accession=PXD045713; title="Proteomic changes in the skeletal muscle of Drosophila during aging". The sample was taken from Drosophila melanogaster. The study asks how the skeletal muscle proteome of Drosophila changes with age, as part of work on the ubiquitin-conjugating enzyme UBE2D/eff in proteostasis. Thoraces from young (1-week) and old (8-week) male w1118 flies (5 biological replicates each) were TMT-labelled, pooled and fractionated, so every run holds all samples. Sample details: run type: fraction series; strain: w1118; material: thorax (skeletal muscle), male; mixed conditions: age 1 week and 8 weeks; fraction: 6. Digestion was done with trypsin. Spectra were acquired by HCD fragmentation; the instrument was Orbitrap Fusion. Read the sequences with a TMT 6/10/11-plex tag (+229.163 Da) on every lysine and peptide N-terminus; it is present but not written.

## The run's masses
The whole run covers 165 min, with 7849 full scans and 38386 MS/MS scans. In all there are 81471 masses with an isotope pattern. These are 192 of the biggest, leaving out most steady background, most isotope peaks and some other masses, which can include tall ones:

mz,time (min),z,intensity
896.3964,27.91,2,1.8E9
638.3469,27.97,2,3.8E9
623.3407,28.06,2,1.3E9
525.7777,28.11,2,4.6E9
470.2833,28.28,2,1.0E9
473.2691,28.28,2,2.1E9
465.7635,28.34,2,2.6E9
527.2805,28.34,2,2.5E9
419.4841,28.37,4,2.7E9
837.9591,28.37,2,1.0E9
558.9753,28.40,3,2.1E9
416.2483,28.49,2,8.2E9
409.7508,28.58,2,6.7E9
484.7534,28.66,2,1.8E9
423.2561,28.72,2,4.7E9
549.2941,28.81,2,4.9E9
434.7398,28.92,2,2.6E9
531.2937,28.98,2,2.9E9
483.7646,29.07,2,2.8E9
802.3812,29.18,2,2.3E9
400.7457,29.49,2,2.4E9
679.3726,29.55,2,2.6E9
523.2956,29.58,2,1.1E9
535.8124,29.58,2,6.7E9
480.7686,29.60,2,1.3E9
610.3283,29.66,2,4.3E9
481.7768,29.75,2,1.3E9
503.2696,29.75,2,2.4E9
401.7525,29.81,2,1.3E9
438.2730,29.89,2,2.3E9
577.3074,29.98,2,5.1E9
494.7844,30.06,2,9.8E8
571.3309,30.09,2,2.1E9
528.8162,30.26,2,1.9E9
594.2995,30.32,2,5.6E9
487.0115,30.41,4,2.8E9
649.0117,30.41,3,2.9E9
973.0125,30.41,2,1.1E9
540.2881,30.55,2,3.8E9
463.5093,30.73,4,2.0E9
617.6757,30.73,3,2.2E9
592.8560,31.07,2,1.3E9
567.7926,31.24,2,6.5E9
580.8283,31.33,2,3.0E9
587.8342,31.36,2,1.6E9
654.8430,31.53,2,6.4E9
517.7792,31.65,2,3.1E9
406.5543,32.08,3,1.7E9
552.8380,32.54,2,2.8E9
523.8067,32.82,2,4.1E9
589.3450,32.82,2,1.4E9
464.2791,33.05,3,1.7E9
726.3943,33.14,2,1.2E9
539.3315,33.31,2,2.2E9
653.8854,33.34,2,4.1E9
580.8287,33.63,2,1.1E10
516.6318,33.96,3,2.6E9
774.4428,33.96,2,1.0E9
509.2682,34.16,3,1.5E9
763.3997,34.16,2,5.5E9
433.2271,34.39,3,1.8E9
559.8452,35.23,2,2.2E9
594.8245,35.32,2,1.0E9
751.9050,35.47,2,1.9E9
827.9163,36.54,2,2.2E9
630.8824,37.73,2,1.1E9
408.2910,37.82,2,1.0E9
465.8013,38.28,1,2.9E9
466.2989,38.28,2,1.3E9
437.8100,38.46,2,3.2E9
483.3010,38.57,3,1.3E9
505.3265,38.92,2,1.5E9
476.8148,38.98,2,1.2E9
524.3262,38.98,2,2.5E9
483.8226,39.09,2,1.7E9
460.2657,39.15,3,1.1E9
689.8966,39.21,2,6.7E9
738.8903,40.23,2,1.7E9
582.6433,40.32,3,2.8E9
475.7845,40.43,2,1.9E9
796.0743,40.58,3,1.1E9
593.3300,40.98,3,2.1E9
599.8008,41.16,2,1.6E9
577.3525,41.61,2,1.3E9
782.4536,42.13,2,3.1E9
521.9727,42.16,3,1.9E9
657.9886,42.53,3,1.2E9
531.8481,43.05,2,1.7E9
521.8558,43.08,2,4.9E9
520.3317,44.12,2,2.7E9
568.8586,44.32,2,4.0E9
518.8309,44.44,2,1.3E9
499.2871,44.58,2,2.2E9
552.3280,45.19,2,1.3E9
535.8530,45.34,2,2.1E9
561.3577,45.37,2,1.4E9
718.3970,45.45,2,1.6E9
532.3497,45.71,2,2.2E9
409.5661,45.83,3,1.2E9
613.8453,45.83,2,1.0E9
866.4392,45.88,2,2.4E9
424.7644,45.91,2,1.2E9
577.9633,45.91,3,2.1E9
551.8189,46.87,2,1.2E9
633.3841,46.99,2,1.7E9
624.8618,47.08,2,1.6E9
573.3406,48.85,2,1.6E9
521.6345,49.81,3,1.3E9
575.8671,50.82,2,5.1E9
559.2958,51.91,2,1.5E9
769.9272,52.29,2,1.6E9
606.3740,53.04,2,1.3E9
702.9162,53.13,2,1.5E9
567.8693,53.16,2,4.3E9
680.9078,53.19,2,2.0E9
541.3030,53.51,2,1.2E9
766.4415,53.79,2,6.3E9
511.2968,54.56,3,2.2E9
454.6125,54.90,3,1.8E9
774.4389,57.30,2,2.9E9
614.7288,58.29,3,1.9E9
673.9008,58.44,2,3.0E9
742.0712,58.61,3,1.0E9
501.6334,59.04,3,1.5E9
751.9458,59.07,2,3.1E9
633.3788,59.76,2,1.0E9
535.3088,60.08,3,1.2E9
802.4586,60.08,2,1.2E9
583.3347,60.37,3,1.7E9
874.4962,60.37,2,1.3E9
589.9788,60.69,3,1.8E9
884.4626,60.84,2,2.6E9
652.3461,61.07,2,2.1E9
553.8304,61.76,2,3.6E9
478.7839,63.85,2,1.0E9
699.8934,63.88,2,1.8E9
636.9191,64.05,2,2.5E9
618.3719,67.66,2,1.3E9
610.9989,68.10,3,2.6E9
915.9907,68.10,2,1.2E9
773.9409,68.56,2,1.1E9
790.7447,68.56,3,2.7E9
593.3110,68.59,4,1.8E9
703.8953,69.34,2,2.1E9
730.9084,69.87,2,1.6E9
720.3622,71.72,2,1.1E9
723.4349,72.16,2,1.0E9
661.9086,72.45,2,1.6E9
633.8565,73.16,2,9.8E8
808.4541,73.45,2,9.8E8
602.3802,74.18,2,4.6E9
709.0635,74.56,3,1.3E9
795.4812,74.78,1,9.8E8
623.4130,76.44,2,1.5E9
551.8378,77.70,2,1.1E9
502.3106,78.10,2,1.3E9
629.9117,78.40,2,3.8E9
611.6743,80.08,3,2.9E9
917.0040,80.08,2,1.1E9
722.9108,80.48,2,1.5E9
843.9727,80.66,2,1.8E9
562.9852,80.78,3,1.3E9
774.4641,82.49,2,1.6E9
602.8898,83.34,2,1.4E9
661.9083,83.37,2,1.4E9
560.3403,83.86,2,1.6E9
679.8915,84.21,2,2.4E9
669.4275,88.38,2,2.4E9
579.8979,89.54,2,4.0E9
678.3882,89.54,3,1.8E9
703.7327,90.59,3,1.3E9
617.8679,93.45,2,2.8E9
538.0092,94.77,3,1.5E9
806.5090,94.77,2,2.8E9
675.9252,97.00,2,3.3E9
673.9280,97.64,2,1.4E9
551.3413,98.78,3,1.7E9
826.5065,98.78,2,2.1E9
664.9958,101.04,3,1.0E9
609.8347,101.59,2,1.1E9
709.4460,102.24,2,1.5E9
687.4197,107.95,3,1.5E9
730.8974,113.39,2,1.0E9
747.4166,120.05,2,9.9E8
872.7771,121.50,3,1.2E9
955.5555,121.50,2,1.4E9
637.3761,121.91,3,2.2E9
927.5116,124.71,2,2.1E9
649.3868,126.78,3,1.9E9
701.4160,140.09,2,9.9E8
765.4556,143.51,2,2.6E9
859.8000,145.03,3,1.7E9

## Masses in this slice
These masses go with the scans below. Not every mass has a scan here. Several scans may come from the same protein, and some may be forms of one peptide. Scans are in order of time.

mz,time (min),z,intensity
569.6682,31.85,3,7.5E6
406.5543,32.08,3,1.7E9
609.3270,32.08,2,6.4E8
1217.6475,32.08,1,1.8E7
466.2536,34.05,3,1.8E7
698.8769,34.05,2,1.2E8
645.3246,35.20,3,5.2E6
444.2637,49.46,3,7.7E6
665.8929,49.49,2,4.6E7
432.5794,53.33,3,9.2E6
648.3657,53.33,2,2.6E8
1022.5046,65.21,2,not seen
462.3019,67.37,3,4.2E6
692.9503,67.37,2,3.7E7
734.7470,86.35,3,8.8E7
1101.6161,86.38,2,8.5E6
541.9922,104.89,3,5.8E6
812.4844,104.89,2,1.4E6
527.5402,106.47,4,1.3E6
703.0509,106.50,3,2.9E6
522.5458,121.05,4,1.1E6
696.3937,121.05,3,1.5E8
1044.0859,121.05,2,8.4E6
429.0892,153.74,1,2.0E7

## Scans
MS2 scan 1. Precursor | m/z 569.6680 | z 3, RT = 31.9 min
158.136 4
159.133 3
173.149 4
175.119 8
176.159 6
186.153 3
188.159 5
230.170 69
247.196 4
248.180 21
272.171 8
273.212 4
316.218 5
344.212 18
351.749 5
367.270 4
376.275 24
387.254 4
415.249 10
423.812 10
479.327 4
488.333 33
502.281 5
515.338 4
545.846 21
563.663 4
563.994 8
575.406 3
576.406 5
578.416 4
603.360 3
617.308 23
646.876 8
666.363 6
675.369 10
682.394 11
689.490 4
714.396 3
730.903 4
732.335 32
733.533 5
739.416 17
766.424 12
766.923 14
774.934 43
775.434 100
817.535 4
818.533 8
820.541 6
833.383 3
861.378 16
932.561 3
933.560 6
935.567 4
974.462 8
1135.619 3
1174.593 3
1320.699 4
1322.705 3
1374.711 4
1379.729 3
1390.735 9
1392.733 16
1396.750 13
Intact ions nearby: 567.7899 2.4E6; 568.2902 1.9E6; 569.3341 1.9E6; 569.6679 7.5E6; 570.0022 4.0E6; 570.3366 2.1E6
Interpreted peaks: intact tag (230.170), y4^2+ (488.333), b5 (732.335), y1 (376.275), b4 (617.308), y5^2+ (545.846), b1 (344.212), b6 (861.378), y8^2+ (682.394), y3^2+ (423.812), b2 (415.249), y7^2+ (646.876), b7 (974.462), p-NH3^3+ (563.994), b8^2+ (666.363), a1 (316.218), y2 (733.533), b3 (502.281), a2 (387.254), p-H2O^3+ (563.663), y2^2+ (367.270), y4-H2O^2+ (479.327), a6 (833.383), y6^2+ (603.360)
Hits:
- NASDDEIKK [0.99]
Protein: RE69804p (Tpr2, Q8IGL2)

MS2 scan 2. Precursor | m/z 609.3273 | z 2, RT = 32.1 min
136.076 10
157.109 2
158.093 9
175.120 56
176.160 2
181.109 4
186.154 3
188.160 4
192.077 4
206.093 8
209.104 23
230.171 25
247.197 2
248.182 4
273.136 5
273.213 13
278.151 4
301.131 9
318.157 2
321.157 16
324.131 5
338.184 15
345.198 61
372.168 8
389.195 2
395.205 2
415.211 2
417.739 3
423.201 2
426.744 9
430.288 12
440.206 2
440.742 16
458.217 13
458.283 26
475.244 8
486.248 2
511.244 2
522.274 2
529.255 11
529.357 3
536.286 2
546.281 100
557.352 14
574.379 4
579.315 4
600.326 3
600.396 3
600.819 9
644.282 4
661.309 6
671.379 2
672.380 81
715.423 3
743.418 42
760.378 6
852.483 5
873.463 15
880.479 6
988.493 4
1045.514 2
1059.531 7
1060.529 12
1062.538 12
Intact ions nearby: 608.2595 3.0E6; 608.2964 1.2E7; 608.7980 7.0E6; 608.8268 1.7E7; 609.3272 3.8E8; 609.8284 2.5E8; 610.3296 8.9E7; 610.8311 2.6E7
Interpreted peaks: y4 (546.281), b4 (672.380), b1 (345.198), y1 (175.120), b5 (743.418), b2 (458.283), intact tag (230.171), internal-AH (209.104), y2-NH3 (321.157), b6^2+ (440.742), y7 (873.463), y2 (338.184), b3 (557.352), y3-NH3 (458.217), a2 (430.288), y4-NH3 (529.255), imm. Y (136.076), p-NH3^2+ (600.819), y1-NH3 (158.093), internal-HY (301.131), internal-AHY (372.168), y3 (475.244), b6 (880.479), y5 (661.309), y6 (760.378), internal-HY-CO (273.136), a6 (852.483), internal-DAH (324.131), internal-AH-CO (181.109), y5-NH3 (644.282), p-H2O^2+ (600.326), a5 (715.423), a3 (529.357), y1-H2O (157.109), b7^2+ (522.274), internal-VDAH (423.201)
Hits:
- DIVDAHYR [0.99]
Protein: Glutamine synthetase 2 cytoplasmic (Gs2, P20478)

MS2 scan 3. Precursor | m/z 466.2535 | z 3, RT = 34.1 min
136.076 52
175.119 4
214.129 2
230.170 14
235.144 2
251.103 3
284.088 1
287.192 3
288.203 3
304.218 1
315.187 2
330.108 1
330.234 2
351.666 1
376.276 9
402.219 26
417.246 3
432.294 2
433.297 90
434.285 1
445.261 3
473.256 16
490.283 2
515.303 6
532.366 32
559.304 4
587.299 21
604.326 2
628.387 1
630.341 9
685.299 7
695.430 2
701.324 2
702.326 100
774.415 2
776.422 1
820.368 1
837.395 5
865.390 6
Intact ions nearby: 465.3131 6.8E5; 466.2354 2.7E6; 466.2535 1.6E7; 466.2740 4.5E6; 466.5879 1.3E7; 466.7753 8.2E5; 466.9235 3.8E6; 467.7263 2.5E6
Interpreted peaks: b5 (702.326), y2 (433.297), imm. Y (136.076), y3 (532.366), b2 (402.219), b4 (587.299), b3 (473.256), intact tag (230.170), y1 (376.276), b5-NH3 (685.299), b6 (865.390), a6 (837.395), a4 (559.304), b1 (287.192), a3 (445.261), y4 (695.430)
Hits:
- GDANDYVGK [0.99]
Protein: Glutamate synthase [NADH] (Glts, M9NFH8)

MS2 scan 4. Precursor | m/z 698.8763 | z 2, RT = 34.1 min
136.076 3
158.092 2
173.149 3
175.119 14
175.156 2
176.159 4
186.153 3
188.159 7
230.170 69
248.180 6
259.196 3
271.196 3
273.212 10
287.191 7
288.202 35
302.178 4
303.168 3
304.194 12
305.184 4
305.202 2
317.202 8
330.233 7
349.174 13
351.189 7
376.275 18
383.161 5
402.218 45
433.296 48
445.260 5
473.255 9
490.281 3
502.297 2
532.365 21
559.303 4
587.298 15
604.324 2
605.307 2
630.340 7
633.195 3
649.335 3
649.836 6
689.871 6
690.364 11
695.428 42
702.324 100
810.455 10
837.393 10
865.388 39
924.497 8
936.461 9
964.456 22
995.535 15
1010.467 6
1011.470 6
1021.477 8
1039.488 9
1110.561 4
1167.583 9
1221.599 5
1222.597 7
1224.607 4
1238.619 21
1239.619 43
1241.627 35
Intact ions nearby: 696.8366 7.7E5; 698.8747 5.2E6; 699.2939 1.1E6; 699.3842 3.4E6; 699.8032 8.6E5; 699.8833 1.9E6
The same neutral mass as scan 3, in a different charge state and at about the same time. Shared peaks include that scan's b3, b4, b5, b6, y1, y2, y3 and y4.
Interpreted peaks: b5 (702.324), intact tag (230.170), y2 (433.296), b2 (402.218), y4 (695.428), b6 (865.388), b7 (964.456), y3 (532.365), y1 (376.275), y7 (995.535), b4 (587.298), p-NH3^2+ (690.364), a6 (837.393), y5 (810.455), a7 (936.461), b3 (473.255), b8 (1021.477), y6 (924.497), b1 (287.191), p-H2O^2+ (689.871), a3 (445.260), a4 (559.303), y8 (1110.561), a1 (259.196), imm. Y (136.076)
Hits:
- GDANDYVGK [0.99]
Protein: Glutamate synthase [NADH] (Glts, M9NFH8)

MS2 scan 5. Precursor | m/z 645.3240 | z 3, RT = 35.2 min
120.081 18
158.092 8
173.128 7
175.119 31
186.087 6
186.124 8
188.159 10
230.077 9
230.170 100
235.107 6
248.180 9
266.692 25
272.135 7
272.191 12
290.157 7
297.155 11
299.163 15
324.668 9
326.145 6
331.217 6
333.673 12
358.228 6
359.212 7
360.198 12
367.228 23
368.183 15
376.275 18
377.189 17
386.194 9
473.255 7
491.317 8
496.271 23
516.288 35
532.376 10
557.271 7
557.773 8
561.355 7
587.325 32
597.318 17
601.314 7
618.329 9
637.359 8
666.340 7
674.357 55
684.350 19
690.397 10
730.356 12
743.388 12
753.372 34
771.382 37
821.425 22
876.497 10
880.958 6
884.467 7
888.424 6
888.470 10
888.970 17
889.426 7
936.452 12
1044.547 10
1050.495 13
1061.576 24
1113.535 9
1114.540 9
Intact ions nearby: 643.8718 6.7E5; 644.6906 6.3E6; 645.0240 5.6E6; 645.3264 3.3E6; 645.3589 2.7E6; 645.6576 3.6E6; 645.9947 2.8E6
Interpreted peaks: intact tag (230.170), y7 (674.357), b5 (771.382), y5 (516.288), b5-H2O (753.372), y6 (587.325), y1 (175.119), b2 (496.271), b1 (367.228), y8 (821.425), b4 (684.350), imm. F (120.081), b3 (597.318), b5-H2O^2+ (377.189), b3^2+ (299.163), y10 (1050.495), a5 (743.388), y3 (360.198), y9 (936.452), b4-H2O^2+ (333.673), b8 iso1 (1114.540), b8 (1113.535), internal-ND (230.077), b5^2+ (386.194), y1-NH3 (158.092), b8^2+ iso1 (557.773), b3-H2O^2+ (290.157), y2-NH3 (272.135), b6 (884.467), b8^2+ (557.271), b4-H2O (666.340), internal-AN (186.087), internal-FS (235.107)
Hits:
- HETSSINDFSAGVANR [0.99]
Protein: Glutamine synthetase 2 cytoplasmic (Gs2, P20478)

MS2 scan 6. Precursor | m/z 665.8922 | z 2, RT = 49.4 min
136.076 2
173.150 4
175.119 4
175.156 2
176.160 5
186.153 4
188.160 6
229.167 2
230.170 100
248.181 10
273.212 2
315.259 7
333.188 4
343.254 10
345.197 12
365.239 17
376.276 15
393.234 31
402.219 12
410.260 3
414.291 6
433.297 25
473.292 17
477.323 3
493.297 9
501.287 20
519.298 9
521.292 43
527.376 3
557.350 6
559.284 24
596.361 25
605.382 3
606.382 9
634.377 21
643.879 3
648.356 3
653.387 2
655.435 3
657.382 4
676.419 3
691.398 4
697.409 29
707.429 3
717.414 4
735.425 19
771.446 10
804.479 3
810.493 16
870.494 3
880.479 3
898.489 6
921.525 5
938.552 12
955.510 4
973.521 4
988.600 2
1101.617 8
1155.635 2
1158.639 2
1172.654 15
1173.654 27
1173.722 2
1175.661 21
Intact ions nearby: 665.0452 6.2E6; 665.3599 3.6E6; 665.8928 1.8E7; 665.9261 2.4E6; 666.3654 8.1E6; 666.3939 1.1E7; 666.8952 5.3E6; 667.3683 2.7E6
Interpreted peaks: intact tag (230.170), b2 (521.292), b1 (393.234), y4 (697.409), y3 (596.361), y2 (433.297), b3 (634.377), b4 (735.425), a1 (365.239), y5 (810.493), y1 (376.276), y6 (938.552), a3 (606.382), a2 (493.297), b5 (898.489), y6-NH3 (921.525), b6 (955.510), b4-H2O (717.414), p-NH3^2+ (657.382), a5 (870.494), b5-H2O (880.479), a4 (707.429), imm. Y (136.076)
Hits:
- YQLTYGK [0.99]
Protein: Glutamate synthase [NADH] (Glts, M9NFH8)

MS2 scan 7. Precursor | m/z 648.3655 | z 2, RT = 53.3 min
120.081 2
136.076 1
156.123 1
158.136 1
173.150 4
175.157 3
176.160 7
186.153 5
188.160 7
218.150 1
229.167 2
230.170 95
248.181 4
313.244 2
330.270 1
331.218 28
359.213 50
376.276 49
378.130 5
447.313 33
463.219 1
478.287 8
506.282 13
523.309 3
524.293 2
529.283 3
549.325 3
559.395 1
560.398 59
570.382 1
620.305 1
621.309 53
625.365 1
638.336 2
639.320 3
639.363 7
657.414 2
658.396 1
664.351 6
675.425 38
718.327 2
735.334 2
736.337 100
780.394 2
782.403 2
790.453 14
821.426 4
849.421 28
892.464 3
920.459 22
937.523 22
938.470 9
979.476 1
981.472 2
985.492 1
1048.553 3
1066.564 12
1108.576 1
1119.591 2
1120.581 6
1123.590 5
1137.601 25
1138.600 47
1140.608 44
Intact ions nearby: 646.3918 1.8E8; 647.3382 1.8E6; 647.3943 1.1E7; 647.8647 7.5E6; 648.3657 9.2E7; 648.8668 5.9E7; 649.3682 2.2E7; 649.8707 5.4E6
Interpreted peaks: b4 (736.337), intact tag (230.170), y3 (560.398), b3 (621.309), b1 (359.213), y1 (376.276), y4 (675.425), y2 (447.313), a1 (331.218), b5 (849.421), y6 (937.523), b6 (920.459), y5 (790.453), b2 (506.282), a2 (478.287), p-H2O^2+ (639.363), internal-FDD (378.130), a5 (821.426), a6 (892.464), b4-H2O (718.327), y4-H2O (657.414), imm. F (120.081), y4-NH3 (658.396)
Hits:
- EFDDLAK [0.99]
Protein: Glutamate synthase [NADH] (Glts, M9NFH8)

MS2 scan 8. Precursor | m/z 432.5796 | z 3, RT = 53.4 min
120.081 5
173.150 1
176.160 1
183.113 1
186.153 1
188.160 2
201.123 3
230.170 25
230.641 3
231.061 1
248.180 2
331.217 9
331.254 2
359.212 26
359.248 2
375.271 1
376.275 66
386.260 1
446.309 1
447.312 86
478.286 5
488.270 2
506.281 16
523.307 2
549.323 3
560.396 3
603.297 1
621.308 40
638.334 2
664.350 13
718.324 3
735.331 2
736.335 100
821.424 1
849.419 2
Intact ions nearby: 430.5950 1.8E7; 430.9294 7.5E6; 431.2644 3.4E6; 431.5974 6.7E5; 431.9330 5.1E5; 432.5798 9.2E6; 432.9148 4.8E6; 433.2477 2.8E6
Same neutral mass as scan 7, at another charge and at about the same time. The peaks in common include that scan's b1, b2, b3, b4, b5, y1, y2 and y3.
Interpreted peaks: b4 (736.335), y2 (447.312), y1 (376.275), b3 (621.308), b1 (359.212), intact tag (230.170), b2 (506.281), a1 (331.217), imm. F (120.081), a2 (478.286), y3 (560.396), b4-H2O (718.324), b2-H2O (488.270), b5 (849.419), y1-NH3 (359.248), a5 (821.424), b3-H2O (603.297), internal-DD (231.061)
Hits:
- EFDDLAK [0.99]
Protein: Glutamate synthase [NADH] (Glts, M9NFH8)

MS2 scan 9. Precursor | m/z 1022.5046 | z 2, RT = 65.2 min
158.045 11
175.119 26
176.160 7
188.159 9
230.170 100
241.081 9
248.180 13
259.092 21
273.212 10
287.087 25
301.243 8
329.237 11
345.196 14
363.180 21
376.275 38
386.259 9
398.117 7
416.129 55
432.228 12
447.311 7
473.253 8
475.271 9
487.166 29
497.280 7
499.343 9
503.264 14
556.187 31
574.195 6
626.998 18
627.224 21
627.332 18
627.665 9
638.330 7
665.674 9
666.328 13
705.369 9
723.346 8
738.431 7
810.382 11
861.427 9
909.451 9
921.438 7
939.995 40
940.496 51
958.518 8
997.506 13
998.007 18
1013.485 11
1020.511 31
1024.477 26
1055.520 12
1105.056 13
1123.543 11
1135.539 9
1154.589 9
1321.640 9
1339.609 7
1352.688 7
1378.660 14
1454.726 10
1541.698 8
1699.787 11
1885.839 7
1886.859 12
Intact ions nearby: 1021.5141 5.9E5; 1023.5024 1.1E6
Interpreted peaks: intact tag (230.170), y10 (1020.511), b8 (1024.477), y1 (175.119), y14 (1378.660), b3 (503.264), b1 (345.196), b4 (666.328), b2 (432.228), b9 (1123.543), p-H2O^2+ (1013.485), y17 (1699.787), b6 (810.382), a3 (475.271), y13 (1321.640), y11 (1135.539), y7 (705.369), b7 (909.451), b13 (1541.698), b5 (723.346), b11 (1339.609), a4 (638.330), y9 (921.438)
Hits:
- DSAYGSVDVSEMAVAASR [0.90]
Protein: GH19382p (CT15864, Q8SZT8)

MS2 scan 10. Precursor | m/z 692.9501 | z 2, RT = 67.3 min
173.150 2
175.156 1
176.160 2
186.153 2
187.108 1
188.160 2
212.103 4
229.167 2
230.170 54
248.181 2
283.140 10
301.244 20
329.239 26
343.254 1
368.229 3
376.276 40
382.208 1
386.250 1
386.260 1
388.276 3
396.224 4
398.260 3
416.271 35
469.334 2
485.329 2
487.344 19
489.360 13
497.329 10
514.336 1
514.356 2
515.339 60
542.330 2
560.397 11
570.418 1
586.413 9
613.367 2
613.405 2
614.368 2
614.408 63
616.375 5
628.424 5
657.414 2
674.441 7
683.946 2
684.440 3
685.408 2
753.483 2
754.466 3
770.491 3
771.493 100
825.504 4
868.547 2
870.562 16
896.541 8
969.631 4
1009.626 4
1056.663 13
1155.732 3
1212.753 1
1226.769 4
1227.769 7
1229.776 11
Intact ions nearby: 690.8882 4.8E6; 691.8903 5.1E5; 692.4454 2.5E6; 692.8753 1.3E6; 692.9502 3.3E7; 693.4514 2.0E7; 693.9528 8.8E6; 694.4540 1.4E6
Interpreted peaks: y5 (771.493), b4 (614.408), b3 (515.339), intact tag (230.170), y1 (376.276), b2 (416.271), b1 (329.239), a1 (301.244), a3 (487.344), y6 (870.562), y8 (1056.663), y2 (489.360), y3 (560.397), b3-H2O (497.329), internal-PNA (283.140), a4 (586.413), b7 (896.541), y4 (674.441), b6 (825.504), b8 (1009.626), internal-PN (212.103), y7 (969.631), internal-PNAI (396.224), p-NH3^2+ (684.440), b2-H2O (398.260), a2 (388.276), y5-NH3 (754.466), a7 (868.547), p-H2O^2+ (683.946), y4-NH3 (657.414), y5^2+ (386.250), internal-VPNA (382.208), internal-SV (187.108)
Hits:
- VSVVPNAIK [0.99]
Protein: Acylglycerol kinase, mitochondrial (Mulk, Q9VL10)

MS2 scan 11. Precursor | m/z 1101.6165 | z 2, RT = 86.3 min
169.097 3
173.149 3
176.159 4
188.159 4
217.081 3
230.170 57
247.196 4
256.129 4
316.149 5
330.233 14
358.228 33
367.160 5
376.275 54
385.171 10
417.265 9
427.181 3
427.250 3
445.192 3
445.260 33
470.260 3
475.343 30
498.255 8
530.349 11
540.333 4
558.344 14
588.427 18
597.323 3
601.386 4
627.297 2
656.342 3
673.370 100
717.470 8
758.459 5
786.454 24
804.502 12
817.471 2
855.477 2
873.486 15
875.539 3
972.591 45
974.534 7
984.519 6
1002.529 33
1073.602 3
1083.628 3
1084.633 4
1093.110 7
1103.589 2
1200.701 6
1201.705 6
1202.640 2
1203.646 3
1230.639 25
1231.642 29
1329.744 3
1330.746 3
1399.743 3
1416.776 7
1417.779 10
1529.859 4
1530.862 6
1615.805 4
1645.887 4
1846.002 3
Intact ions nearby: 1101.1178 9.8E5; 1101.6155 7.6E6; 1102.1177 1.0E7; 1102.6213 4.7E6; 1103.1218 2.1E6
Interpreted peaks: b4 (673.370), intact tag (230.170), y1 (376.275), y7 (972.591), b1 (358.228), b2 (445.260), b7 (1002.529), y2 (475.343), b9 iso1 (1231.642), b9 (1230.639), b5 (786.454), y3 (588.427), b6 (873.486), a1 (330.233), b3 (558.344), y5 (804.502), a3 (530.349), y11 iso1 (1417.779), internal-EPAS (385.171), a2 (417.265), internal-PASEI (498.255), y4 (717.470), y11 (1416.776), p-NH3^2+ (1093.110), a7 (974.534), y9 iso1 (1201.705), y9 (1200.701), y12 iso1 (1530.862), b7-H2O (984.519), a5 (758.459), internal-SID (316.149), y12 (1529.859), y8-H2O iso1 (1084.633), b3-H2O (540.333), internal-PAS (256.129), y8-H2O (1083.628), y6 (875.539), internal-DISE (445.192), internal-SE (217.081), y10 iso1 (1330.746), b2-H2O (427.250), internal-PASEIV (597.323), internal-PA (169.097), b4-NH3 (656.342), y11-NH3 (1399.743), a9 iso1 (1203.646), y10 (1329.744), a9 (1202.640), b6-H2O (855.477)
Hits:
- QSIDISEVEPASEIVK [0.99]
Protein: Glutamate synthase [NADH] (Glts, M9NFH8)

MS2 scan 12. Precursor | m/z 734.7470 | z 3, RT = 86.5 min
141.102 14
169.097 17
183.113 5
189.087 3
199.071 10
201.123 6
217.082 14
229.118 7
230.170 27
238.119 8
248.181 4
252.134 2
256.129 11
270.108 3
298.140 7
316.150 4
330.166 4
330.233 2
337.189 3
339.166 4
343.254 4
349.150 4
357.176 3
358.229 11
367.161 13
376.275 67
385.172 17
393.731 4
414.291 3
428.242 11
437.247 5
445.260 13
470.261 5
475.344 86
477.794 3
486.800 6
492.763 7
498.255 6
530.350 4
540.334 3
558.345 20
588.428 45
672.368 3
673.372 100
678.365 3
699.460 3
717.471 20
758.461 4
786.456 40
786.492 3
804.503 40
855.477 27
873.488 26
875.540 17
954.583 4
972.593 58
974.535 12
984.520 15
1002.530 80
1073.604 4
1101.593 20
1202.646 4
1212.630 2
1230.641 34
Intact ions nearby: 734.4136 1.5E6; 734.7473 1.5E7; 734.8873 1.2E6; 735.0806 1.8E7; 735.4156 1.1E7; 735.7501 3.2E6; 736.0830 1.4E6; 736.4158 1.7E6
The same neutral mass as scan 11, in a different charge state and at about the same time. The peaks in common include that scan's b9, y1, y2, y3, y4, y5, y6 and y7.
Interpreted peaks: b4 (673.372), y2 (475.344), b7 (1002.530), y1 (376.275), y7 (972.593), y3 (588.428), y5 (804.503), b5 (786.456), b9 (1230.641), b6-H2O (855.477), intact tag (230.170), b6 (873.488), b8 (1101.593), b3 (558.345), y4 (717.471), internal-EPAS (385.172), internal-PA (169.097), y6 (875.540), b7-H2O (984.520), internal-PA-CO (141.102), internal-SE (217.082), b2 (445.260), a7 (974.535), b1 (358.229), internal-PAS (256.129), internal-SE-H2O (199.071), internal-PAS-H2O (238.119), internal-EPA (298.140), internal-ID (229.118), y7^2+ (486.800), internal-SI (201.123), internal-PASEI (498.255), internal-SI-H2O (183.113), a3 (530.350), a8 (1073.604), internal-ISE (330.166), y7-H2O (954.583), a9 (1202.646), a5 (758.461), internal-SID (316.150), y4-H2O (699.460), internal-SE-CO (189.087), b3-H2O (540.334), y7-H2O^2+ (477.794), y5-H2O (786.492), a1 (330.233), b9-H2O (1212.630)
Hits:
- QSIDISEVEPASEIVK [0.99]
Protein: Glutamate synthase [NADH] (Glts, M9NFH8)

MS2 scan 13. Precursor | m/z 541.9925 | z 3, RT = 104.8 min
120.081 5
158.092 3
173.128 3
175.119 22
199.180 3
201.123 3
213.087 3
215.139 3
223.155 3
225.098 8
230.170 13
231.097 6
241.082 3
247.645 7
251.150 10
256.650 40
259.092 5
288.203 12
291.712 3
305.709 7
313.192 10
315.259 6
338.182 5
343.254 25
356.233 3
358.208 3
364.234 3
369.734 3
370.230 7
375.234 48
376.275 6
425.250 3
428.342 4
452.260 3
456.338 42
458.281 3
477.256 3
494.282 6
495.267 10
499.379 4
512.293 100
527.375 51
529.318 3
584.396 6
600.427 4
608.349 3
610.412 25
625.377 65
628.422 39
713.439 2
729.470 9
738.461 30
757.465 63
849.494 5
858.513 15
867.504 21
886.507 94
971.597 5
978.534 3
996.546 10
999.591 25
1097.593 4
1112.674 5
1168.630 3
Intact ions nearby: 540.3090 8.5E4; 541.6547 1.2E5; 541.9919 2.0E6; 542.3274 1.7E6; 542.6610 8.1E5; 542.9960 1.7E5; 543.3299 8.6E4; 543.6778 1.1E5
Interpreted peaks: y4 (512.293), b6 (886.507), y5 (625.377), b5 (757.465), b3 (527.375), y3 (375.234), b2 (456.338), y4^2+ (256.650), b4 (628.422), y6 (738.461), b7 (999.591), b1 (343.254), b4-H2O (610.412), y1 (175.119), y7 (867.504), a6 (858.513), intact tag (230.170), y2 (288.203), y4-NH3 (495.267), y8 (996.546), internal-LH (251.150), y5^2+ (313.192), a5 (729.470), internal-HS (225.098), y4-H2O^2+ (247.645), a1 (315.259), y4-H2O (494.282), internal-TE (231.097), b8 (1112.674), internal-EE (259.092), y7-H2O (849.494), internal-LHS (338.182), a7 (971.597), a4 (600.427), y9 (1097.593), a3 (499.379), a2 (428.342), internal-SL-CO (173.128), y6^2+ (369.734), y1-NH3 (158.092), internal-EE-H2O (241.082), y5-NH3 (608.349), y3-NH3 (358.208), internal-SL (201.123), y7-H2O^2+ (425.250), y10 (1168.630), y8-H2O (978.534), internal-LLH (364.234), internal-TE-H2O (213.087), internal-LH-CO (223.155)
Hits:
- LLATEELLHSLR [0.99]
Protein: Golgin-245 (Golgin245, Q9W1R3)

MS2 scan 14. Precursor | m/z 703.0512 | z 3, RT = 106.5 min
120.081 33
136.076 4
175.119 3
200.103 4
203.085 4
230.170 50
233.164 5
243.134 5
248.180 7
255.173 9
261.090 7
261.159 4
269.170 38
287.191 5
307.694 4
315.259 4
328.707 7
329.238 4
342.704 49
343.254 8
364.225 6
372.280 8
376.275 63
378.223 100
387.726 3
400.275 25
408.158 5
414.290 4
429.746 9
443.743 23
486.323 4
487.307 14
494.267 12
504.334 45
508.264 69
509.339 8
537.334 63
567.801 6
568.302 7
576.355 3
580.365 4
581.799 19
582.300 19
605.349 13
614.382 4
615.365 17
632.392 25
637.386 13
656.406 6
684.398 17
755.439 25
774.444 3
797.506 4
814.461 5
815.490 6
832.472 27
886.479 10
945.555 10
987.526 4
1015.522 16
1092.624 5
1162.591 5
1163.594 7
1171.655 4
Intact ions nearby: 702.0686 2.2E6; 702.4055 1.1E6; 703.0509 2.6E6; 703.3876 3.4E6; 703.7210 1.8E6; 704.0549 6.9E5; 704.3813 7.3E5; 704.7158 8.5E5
Interpreted peaks: b5^2+ (378.223), b7^2+ (508.264), b3 (537.334), y1 (376.275), intact tag (230.170), b4^2+ (342.704), y2 (504.334), b3^2+ (269.170), imm. F (120.081), y5 (832.472), b2 (400.275), b5 (755.439), y3 (632.392), b6^2+ (443.743), b8^2+ iso1 (582.300), b8^2+ (581.799), y3-NH3 (615.365), b4 (684.398), b7 (1015.522), y2-NH3 (487.307), y6 (945.555), b6 (886.479), a2 (372.280), a3 (509.339), internal-ME (261.090), b8 iso1 (1163.594), a4 (656.406), internal-FL-CO (233.164), b1 (287.191), internal-LE (243.134), y5-H2O (814.461), internal-MEF (408.158), y7 (1092.624), b8 (1162.591), y3-H2O (614.382), y2-H2O (486.323), internal-FL (261.159), internal-AQ (200.103), internal-AM (203.085), a7 (987.526)
Hits:
- GIHFAMEFLEAQQK [0.99]
Protein: Glutamate synthase [NADH] (Glts, M9NFH8)

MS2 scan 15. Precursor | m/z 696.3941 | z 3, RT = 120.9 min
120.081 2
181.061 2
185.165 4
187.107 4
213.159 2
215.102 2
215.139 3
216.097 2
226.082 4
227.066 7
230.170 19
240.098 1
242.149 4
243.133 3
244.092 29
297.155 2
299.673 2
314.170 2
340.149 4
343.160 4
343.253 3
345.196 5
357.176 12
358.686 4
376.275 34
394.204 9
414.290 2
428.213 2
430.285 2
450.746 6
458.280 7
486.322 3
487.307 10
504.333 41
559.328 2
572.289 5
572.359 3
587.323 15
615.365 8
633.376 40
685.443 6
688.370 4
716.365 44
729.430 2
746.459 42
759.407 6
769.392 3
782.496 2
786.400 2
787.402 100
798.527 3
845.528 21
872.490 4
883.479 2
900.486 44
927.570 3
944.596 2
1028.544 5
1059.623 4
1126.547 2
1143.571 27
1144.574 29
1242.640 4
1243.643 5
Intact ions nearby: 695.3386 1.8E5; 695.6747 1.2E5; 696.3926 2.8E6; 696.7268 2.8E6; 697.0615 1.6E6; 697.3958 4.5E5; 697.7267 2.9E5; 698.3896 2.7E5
Interpreted peaks: b5 (787.402), b4 (716.365), b6 (900.486), y4 (746.459), y2 (504.333), y3 (633.376), y1 (376.275), b8 iso1 (1144.574), internal-QD (244.092), b8 (1143.571), y5 (845.528), intact tag (230.170), b3 (587.323), internal-IQD (357.176), y2-NH3 (487.307), y3-H2O (615.365), b2 (458.280), a5 (759.407), b7 (1028.544), b9 iso1 (1243.643), b1 (345.196), internal-QDV (343.160), a6 (872.490), internal-IQ (242.149), b9 (1242.640), internal-DV-CO (187.107), a4 (688.370), y7 (1059.623), internal-VL-CO (185.165), internal-IE (243.133), y2-H2O (486.322), internal-IE-CO (215.139), y6-NH3 (927.570), b5-H2O (769.392), y6 (944.596), internal-VL (213.159), y4-NH3 (729.430), internal-AIQD (428.213), internal-QD-CO (216.097), b8-NH3 (1126.547), a2 (430.285), internal-DV (215.102), internal-EAI (314.170), a3 (559.328)
Hits:
- DIEEAIQDVVLEQK [0.99]
Protein: Glutamate synthase [NADH] (Glts, M9NFH8)

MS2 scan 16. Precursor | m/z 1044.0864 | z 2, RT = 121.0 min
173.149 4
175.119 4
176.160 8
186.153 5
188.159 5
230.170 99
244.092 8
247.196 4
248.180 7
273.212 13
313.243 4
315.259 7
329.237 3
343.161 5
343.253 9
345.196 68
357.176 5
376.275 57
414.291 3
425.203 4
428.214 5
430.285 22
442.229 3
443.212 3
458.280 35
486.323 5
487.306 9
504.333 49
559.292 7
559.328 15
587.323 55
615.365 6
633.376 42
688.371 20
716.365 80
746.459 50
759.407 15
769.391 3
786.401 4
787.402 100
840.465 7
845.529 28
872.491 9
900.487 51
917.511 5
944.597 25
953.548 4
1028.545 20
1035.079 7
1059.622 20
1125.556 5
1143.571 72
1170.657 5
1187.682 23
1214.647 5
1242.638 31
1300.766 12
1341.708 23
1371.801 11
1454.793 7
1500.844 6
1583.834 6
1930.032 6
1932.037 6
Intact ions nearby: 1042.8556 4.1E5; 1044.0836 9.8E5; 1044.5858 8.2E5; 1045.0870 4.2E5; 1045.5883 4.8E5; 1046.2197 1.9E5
The same neutral mass as scan 15, in a different charge state and at about the same time. Recurring here: scan 15's b9, y1, y2, y3, y4, y5, y6 and y7.
Interpreted peaks: b5 (787.402), intact tag (230.170), b4 (716.365), b8 (1143.571), b1 (345.196), y1 (376.275), b3 (587.323), b6 (900.487), y4 (746.459), y2 (504.333), y3 (633.376), b2 (458.280), b9 (1242.638), y5 (845.529), y6 (944.597), b10 (1341.708), y8 (1187.682), a2 (430.285), a4 (688.371), b7 (1028.545), y7 (1059.622), a5 (759.407), a3 (559.328), y9 (1300.766), y10 (1371.801), a6 (872.491), y2-NH3 (487.306), internal-QD (244.092), p-H2O^2+ (1035.079), b11 (1454.793), y3-H2O (615.365), b12 (1583.834), y11 (1500.844), b8-H2O (1125.556), internal-QDV (343.161), a9 (1214.647), internal-IQD (357.176), y8-NH3 (1170.657), internal-AIQD (428.214), y2-H2O (486.323), internal-EAIQ (442.229), b5-H2O (769.391), internal-IEEA (443.212)
Hits:
- DIEEAIQDVVLEQK [0.99]
Protein: Glutamate synthase [NADH] (Glts, M9NFH8)

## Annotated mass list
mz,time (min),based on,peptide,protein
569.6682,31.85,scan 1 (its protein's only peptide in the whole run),NASDDEIKK,Tpr2 (rests on one peptide)
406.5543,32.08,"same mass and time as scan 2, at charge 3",DIVDAHYR,Gs2
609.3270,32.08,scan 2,DIVDAHYR,Gs2
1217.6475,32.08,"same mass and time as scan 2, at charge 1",DIVDAHYR,Gs2
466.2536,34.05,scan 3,GDANDYVGK,Glts
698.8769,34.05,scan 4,GDANDYVGK,Glts
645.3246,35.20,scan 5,HETSSINDFSAGVANR,Gs2
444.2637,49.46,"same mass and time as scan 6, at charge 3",YQLTYGK,Glts
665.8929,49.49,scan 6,YQLTYGK,Glts
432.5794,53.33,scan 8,EFDDLAK,Glts
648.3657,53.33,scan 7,EFDDLAK,Glts
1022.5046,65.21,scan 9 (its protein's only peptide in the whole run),DSAYGSVDVSEMAVAASR,GH19382p (Q8SZT8) (rests on one peptide)
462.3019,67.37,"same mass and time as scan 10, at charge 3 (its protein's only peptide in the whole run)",VSVVPNAIK,Mulk (rests on one peptide)
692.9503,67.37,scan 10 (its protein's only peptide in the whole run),VSVVPNAIK,Mulk (rests on one peptide)
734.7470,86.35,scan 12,QSIDISEVEPASEIVK,Glts
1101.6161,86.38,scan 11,QSIDISEVEPASEIVK,Glts
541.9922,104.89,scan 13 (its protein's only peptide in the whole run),LLATEELLHSLR,Golgin245 (rests on one peptide)
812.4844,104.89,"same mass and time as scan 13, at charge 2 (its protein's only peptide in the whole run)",LLATEELLHSLR,Golgin245 (rests on one peptide)
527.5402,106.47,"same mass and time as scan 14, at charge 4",GIHFAMEFLEAQQK,Glts
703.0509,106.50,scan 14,GIHFAMEFLEAQQK,Glts
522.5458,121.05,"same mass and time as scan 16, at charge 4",DIEEAIQDVVLEQK,Glts
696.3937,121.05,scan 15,DIEEAIQDVVLEQK,Glts
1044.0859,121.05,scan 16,DIEEAIQDVVLEQK,Glts
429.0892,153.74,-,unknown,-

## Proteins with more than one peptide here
- Scans 2 and 5: 2 peptides of Glutamine synthetase 2 cytoplasmic (Gs2, P20478). These scans cover residues 180-187 and 310-325 of its 369 residues.
- Scans 3, 4, 6, 7, 8, 11, 12, 14, 15 and 16: 6 peptides of Glutamate synthase [NADH] (Glts, M9NFH8). These scans cover residues 177-183, 859-865, 937-952, 1396-1404, 1602-1615 and 1877-1890 of its 2115 residues.